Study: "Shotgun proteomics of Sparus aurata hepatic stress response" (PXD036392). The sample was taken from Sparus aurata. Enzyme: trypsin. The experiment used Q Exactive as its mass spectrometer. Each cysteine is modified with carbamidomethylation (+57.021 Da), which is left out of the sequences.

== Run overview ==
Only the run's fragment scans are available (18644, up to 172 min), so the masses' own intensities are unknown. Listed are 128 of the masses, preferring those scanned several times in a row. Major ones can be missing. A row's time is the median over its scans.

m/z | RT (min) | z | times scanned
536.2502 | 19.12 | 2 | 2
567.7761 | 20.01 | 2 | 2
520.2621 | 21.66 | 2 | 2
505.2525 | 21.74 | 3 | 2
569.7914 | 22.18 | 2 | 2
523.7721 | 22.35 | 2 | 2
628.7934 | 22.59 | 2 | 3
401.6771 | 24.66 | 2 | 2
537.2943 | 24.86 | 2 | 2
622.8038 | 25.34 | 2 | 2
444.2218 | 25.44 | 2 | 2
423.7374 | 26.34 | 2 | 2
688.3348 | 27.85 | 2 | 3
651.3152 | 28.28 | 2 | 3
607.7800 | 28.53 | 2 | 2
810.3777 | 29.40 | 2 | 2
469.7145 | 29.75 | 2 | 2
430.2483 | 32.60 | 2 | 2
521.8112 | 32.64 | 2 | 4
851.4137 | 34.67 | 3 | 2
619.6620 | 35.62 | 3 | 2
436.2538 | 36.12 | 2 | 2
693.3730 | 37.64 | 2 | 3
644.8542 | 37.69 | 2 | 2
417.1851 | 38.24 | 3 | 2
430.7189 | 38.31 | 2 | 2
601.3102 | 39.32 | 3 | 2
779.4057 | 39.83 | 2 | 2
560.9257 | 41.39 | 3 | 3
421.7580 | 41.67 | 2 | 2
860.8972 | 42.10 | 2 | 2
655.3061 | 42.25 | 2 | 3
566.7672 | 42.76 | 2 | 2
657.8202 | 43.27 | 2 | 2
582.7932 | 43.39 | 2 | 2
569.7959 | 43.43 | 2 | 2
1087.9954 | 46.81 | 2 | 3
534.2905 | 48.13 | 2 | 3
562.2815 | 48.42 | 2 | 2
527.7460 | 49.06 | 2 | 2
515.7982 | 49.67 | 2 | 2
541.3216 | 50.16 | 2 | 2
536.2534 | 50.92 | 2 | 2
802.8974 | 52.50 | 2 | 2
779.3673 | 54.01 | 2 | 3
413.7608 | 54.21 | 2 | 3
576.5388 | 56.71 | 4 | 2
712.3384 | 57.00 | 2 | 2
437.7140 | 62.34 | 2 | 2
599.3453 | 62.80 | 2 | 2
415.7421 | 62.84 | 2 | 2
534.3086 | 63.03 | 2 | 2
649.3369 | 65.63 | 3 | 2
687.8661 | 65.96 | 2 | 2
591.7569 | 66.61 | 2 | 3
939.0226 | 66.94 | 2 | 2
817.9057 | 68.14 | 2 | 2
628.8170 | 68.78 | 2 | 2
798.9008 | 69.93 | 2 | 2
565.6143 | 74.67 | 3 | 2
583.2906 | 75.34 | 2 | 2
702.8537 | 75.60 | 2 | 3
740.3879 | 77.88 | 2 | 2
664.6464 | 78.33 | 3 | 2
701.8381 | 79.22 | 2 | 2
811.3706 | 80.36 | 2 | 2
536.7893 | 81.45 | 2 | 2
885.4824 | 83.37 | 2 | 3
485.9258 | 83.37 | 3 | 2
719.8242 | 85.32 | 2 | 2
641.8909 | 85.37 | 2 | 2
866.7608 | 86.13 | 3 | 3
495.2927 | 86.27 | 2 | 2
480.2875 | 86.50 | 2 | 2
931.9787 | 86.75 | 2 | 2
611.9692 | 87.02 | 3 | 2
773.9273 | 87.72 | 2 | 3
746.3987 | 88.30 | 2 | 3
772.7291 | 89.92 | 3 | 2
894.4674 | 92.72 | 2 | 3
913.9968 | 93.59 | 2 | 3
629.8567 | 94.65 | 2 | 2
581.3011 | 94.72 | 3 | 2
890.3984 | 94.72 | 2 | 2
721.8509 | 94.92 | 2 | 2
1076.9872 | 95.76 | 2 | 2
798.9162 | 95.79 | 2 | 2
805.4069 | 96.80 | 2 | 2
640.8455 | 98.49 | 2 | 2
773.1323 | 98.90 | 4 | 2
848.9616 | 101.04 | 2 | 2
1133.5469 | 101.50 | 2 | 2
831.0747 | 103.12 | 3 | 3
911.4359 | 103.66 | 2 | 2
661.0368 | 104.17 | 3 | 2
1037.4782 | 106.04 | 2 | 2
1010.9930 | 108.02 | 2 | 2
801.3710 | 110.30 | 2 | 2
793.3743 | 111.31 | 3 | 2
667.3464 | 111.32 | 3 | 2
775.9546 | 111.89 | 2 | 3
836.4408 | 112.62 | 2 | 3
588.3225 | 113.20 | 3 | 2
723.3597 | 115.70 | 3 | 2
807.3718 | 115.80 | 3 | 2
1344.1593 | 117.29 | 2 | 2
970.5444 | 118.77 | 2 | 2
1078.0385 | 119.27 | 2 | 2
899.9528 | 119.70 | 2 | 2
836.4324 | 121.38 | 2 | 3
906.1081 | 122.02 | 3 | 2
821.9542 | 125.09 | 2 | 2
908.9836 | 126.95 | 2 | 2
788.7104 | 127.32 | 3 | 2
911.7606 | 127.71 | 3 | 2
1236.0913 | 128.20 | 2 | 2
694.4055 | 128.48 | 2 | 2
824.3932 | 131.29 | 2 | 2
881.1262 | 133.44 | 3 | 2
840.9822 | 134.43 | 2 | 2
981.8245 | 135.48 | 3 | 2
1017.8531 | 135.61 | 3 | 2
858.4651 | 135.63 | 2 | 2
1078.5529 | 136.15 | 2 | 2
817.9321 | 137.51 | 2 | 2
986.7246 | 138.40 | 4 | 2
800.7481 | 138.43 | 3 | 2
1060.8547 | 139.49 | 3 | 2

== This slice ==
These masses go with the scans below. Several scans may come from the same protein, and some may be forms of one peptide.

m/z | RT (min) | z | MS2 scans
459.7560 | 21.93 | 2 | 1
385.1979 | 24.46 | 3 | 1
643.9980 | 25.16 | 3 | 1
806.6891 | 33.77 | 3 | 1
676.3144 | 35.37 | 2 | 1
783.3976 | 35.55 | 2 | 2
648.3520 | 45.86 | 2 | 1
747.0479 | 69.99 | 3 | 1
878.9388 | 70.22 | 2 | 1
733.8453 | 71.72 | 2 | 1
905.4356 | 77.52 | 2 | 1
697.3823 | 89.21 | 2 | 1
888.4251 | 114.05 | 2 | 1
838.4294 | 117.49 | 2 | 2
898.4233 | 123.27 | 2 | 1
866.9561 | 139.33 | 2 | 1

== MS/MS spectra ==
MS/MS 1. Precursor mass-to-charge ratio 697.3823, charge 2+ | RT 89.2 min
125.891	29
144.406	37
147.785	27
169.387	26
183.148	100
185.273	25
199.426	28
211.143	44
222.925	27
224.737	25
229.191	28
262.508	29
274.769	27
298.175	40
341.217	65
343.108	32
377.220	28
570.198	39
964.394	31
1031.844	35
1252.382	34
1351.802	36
Candidate: PLSIEDVEVAPPK
Confidence: 35%
Protein: Alcohol dehydrogenase 5-like (LOC115569221, A0A671YHK2), if the peptide is right
Peak annotations:
183.148 a2
211.143 b2
298.175 b3
341.217 y3

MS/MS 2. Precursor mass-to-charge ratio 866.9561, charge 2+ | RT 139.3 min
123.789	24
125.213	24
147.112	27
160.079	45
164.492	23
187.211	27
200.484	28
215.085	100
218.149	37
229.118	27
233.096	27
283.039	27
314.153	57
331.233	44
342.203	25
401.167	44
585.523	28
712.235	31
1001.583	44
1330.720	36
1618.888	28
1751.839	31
Candidate: MTVADDVTLDDLILAK
Confidence: 90%
Protein: 26S proteasome regulatory subunit 4 (PSMC1, A0A671VII5)
Peak annotations:
147.112 y1
215.085 b2-H2O
218.149 y2
229.118 int(LD)
233.096 b2
314.153 b3-H2O
331.233 y3
342.203 int(DLI)
401.167 int(VADD)
1001.583 y9

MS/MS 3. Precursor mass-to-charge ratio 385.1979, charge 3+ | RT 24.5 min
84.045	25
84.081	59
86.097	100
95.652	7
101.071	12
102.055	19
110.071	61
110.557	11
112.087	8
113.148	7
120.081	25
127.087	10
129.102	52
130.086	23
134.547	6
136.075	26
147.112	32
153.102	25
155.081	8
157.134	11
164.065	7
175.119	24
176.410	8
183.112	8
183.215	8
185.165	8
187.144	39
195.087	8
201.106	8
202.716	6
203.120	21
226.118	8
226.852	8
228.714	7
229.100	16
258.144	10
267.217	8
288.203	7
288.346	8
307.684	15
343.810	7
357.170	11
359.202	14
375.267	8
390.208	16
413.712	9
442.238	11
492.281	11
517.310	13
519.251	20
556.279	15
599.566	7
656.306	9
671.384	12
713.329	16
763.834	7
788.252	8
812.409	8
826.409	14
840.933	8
Candidate: PMVLGHEASGR
Confidence: 99%
Protein: Sorbitol dehydrogenase (SORD, A0A671VAM2)
Peak annotations:
84.045 E-H2O immonium
86.097 L/I immonium
102.055 E immonium
110.071 H immonium
112.087 R-NH3 immonium
175.119 y1
201.106 a2
229.100 b2
357.170 y7^2
390.208 y4
413.712 y8^2
519.251 y5
656.306 y6
713.329 y7
826.409 y8

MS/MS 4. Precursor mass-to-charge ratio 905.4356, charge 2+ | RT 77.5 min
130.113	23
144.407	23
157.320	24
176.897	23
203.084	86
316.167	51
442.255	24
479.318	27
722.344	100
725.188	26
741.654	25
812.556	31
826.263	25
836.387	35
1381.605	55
Candidate: AMLLGATGCVNPSNYNK
Confidence: 90%
Protein: Alcohol dehydrogenase 5-like (LOC115569221, A0A671YHK2)
Peak annotations:
203.084 b2
316.167 b3
722.344 y6
836.387 y7
1381.605 y13

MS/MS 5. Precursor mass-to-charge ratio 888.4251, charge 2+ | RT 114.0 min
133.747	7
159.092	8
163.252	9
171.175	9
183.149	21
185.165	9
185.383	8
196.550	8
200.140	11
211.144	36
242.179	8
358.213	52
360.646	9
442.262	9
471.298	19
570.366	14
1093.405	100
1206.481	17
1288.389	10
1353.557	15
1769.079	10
Candidate: VIPLFLPQCEECDR
Confidence: 60%
Protein: Alcohol dehydrogenase 5-like (LOC115569221, A0A671YHK2), if the peptide is right
Peak annotations:
183.149 int(IP-CO)
185.165 a2
211.144 int(IP)
358.213 int(PLF)
471.298 int(IPLF)
570.366 b5
1093.405 y8
1206.481 y9
1353.557 y10

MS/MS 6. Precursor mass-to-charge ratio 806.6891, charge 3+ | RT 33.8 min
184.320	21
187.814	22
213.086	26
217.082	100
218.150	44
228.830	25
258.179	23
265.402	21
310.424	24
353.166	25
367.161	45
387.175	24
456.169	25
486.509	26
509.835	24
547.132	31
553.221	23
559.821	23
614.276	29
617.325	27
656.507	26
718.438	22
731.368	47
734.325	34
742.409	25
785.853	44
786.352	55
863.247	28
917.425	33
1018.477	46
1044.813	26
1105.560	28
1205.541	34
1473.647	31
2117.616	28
Candidate: SEVTSGATDPPGDGETGENAEQAAK
Confidence: 90%
Protein: Sorting nexin-1 (SNX1, A0A671VPE9)
Peak annotations:
217.082 b2
218.150 y2
367.161 int(DPPG)
456.169 int(PGDGE)
553.221 int(PPGDGE)
614.276 b7-H2O
617.325 y6
731.368 y7
785.853 y16^2
786.352 y16^2 iso1
917.425 y9
1018.477 y10
1473.647 y15

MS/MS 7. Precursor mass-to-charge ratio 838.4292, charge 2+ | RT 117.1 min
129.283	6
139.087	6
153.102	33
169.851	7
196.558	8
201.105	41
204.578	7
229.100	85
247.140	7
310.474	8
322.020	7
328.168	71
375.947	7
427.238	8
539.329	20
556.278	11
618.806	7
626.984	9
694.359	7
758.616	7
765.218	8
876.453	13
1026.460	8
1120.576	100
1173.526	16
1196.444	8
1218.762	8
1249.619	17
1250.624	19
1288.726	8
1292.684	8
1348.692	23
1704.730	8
Candidate: PMVVEPFSSYPPLGR
Confidence: 90%
Protein: Elongation factor 1-alpha (LOC115578802, A0A671YVJ2)
Peak annotations:
201.105 a2
229.100 b2
328.168 b3
427.238 b4
539.329 y5
556.278 b5
876.453 y8
1120.576 y10
1249.619 y11
1250.624 y11 iso1
1348.692 y12

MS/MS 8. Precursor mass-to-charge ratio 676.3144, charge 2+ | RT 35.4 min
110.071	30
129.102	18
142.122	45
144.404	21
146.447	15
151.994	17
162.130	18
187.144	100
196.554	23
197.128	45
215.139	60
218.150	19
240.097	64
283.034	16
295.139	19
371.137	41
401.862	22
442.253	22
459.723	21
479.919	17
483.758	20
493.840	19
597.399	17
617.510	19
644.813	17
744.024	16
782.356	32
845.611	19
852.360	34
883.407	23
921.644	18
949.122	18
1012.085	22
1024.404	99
Candidate: LTLGDSSTEDDAK
Confidence: 90%
Protein: Serpin peptidase inhibitor, clade G (C1 inhibitor), member 1 (serping1, A0A671X2S7)
Peak annotations:
129.102 y1-H2O
187.144 a2
197.128 b2-H2O
215.139 b2
218.150 y2
852.360 y8
1024.404 y10

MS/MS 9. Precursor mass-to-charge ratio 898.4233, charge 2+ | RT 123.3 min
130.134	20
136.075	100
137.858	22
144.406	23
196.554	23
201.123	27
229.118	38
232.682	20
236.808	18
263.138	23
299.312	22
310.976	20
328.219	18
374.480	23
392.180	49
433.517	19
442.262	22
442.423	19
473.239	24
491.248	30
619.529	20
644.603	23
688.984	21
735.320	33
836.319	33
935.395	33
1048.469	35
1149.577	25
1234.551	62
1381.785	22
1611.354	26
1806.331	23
Candidate: EVYVAWLVDDDAADSK
Confidence: 90%
Protein: Ig-like domain-containing protein (A0A671USN8)
Peak annotations:
136.075 Y immonium
201.123 a2
229.118 b2
263.138 int(VY)
392.180 b3
473.239 b4-H2O
491.248 b4
836.319 y8
935.395 y9
1048.469 y10
1234.551 y11

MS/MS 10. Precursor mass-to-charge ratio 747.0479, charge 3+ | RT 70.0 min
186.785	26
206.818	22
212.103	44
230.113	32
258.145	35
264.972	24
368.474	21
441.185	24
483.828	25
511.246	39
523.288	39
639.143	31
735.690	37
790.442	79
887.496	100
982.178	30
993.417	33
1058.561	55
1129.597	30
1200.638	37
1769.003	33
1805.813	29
Candidate: QTIQCAVTHAAGNPPAVTFQK
Confidence: 90%
Protein: Ig-like domain-containing protein (A0A671USN8)
Peak annotations:
212.103 b2-H2O
230.113 b2
258.145 y2-NH3
511.246 b9-H2O^2
523.288 y4
790.442 y7
887.496 y8
1058.561 y10
1129.597 y11
1200.638 y12

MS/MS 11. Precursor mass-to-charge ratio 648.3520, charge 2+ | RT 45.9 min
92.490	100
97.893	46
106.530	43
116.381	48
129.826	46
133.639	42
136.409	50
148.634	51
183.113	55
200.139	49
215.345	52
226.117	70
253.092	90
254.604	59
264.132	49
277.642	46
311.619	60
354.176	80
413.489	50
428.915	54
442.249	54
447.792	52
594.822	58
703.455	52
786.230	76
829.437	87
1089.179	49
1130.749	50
Candidate: PQQIPTDALANK
Confidence: 45%
Protein: La ribonucleoprotein 1, translational regulator (LARP1, A0A671Y6Q2), if the peptide is right
Peak annotations:
226.117 b2
354.176 b3
829.437 y8

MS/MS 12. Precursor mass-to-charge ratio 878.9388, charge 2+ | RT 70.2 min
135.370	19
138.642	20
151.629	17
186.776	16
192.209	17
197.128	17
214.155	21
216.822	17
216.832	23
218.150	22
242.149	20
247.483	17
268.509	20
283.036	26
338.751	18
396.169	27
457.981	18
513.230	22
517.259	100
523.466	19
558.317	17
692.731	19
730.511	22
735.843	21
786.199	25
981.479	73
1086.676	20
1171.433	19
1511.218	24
Candidate: QLSNSFVPMHVPSDAK
Confidence: 90%
Protein: Ependymin-like 1 (LOC115570712, A0A671VR30)
Peak annotations:
214.155 a2
218.150 y2
242.149 b2
513.230 b5-NH3
517.259 y5
981.479 y9

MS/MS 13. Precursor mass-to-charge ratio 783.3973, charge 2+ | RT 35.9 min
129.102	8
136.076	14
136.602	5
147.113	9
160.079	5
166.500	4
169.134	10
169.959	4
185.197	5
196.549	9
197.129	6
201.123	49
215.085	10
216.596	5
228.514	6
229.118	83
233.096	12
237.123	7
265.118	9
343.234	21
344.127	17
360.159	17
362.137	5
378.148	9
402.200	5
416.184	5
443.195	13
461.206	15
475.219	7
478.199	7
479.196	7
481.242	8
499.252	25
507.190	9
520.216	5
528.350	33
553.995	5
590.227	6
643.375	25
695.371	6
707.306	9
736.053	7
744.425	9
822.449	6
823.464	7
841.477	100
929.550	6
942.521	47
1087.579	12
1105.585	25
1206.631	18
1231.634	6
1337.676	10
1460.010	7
Candidate: VEMTYTPTN(+0.98)GKPVK
Confidence: 99%
Protein: Isocitrate dehydrogenase [NADP] (IDH1, A0A671YFF8)
Peak annotations:
129.102 y1-H2O
136.076 Y immonium
147.113 y1
169.134 int(PV-CO)
197.129 int(PV)
201.123 a2
215.085 int(MT-H2O)
229.118 b2
233.096 int(MT)
237.123 int(TY-CO)
265.118 int(TY)
343.234 y3
344.127 int(EMT-H2O)
360.159 b3
362.137 int(EMT)
402.200 int(TN(+0.98)GK)
443.195 b4-H2O
461.206 b4
499.252 int(PTN(+0.98)GK)
528.350 y5
643.375 y6
707.306 b6-H2O
744.425 y7
823.464 y8-H2O
841.477 y8
942.521 y9
1087.579 y10-H2O
1105.585 y10
1206.631 y11
1337.676 y12

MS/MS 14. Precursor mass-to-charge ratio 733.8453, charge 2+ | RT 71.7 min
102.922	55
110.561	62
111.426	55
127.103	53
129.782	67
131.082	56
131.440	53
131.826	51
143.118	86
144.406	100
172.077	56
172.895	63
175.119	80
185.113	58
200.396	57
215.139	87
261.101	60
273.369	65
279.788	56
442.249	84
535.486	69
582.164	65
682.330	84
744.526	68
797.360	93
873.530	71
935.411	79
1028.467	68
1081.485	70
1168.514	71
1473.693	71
Candidate: GLQSFHDFSCIR
Confidence: 90%
Protein: Metalloendopeptidase (LOC115586110, A0A671XG76)
Peak annotations:
143.118 a2
175.119 y1
682.330 y5
797.360 y6
1081.485 y8
1168.514 y9

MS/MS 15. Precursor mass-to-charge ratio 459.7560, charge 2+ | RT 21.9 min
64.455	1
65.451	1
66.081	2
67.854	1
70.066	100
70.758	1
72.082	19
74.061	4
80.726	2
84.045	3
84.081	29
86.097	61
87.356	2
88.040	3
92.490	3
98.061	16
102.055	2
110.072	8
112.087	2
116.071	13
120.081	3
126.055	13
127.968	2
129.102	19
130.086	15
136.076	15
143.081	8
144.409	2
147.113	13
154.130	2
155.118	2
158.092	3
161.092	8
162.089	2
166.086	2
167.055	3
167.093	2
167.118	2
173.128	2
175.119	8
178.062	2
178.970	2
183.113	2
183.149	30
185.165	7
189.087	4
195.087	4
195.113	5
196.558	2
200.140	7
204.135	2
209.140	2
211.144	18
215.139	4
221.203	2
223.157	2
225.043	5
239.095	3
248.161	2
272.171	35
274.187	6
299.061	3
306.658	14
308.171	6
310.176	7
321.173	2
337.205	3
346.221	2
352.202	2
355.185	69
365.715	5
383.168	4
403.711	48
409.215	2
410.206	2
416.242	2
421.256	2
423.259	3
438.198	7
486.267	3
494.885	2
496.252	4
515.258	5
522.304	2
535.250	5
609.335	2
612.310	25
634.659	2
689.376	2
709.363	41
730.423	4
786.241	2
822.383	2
Candidate: STGHLIYK
Confidence: 90%
Protein: Elongation factor 1-alpha (LOC115578802, A0A671YVJ2)
Peak annotations:
74.061 T immonium
84.081 K-NH3 immonium
86.097 L/I immonium
110.072 H immonium
129.102 y1-H2O
130.086 y1-NH3
136.076 Y immonium
147.113 y1
161.092 a2
189.087 b2
310.176 y2
337.205 y5^2
365.715 y6^2
383.168 b4
416.242 y7^2
423.259 y3
496.252 b5
609.335 b6
730.423 y6

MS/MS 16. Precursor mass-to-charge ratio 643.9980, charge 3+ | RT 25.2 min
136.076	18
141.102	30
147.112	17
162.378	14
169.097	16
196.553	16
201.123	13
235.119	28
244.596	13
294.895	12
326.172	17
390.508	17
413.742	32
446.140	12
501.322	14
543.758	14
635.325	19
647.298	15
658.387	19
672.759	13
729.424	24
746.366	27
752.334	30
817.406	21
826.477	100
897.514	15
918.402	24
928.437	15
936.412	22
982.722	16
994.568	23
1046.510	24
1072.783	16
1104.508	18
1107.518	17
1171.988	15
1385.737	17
Candidate: PHSQASSGPSPAPAAQGLAAK
Confidence: 90%
Protein: La ribonucleoprotein 1, translational regulator (LARP1, A0A671Y6Q2)
Peak annotations:
141.102 int(PA-CO)
147.112 y1
169.097 int(PA)
201.123 y2-NH3
235.119 b2
413.742 y9^2
658.387 y7
729.424 y8
752.334 b8
826.477 y9
897.514 y10
918.402 b10-H2O
936.412 b10
994.568 y11
1104.508 b12

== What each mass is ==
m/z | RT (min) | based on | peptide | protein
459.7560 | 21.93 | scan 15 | STGHLIYK | Elongation factor 1-alpha (A0A671YVJ2)
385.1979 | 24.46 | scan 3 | PMVLGHEASGR | SORD
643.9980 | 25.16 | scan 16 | PHSQASSGPSPAPAAQGLAAK | LARP1
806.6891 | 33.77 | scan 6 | SEVTSGATDPPGDGETGENAEQAAK | SNX1
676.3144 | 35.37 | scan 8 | LTLGDSSTEDDAK | serping1
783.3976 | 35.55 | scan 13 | VEMTYTPTN(+0.98)GKPVK | IDH1
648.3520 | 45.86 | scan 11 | PQQIPTDALANK (only a guess) | LARP1, if the peptide is right
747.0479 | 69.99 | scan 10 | QTIQCAVTHAAGNPPAVTFQK | Ig-like domain-containing protein (A0A671USN8)
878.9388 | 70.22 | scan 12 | QLSNSFVPMHVPSDAK | Ependymin-like 1 (A0A671VR30)
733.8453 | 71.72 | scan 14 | GLQSFHDFSCIR | Metalloendopeptidase (A0A671XG76)
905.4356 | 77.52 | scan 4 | AMLLGATGCVNPSNYNK | Alcohol dehydrogenase 5-like (A0A671YHK2)
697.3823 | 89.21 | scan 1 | PLSIEDVEVAPPK (only a guess) | Alcohol dehydrogenase 5-like (A0A671YHK2), if the peptide is right
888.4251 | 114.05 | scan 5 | VIPLFLPQCEECDR (uncertain) | Alcohol dehydrogenase 5-like (A0A671YHK2), if the peptide is right
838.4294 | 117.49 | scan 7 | PMVVEPFSSYPPLGR | Elongation factor 1-alpha (A0A671YVJ2)
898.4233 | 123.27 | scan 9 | EVYVAWLVDDDAADSK | Ig-like domain-containing protein (A0A671USN8)
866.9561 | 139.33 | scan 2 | MTVADDVTLDDLILAK | PSMC1

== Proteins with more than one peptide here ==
- Scans 7 and 15: 2 peptides of Elongation factor 1-alpha (LOC115578802, A0A671YVJ2). These scans cover residues 23-30 and 409-423 of its 462 residues.
- Scans 9 and 10: 2 peptides of Ig-like domain-containing protein (A0A671USN8). These scans cover residues 215-235 and 489-504 of its 582 residues.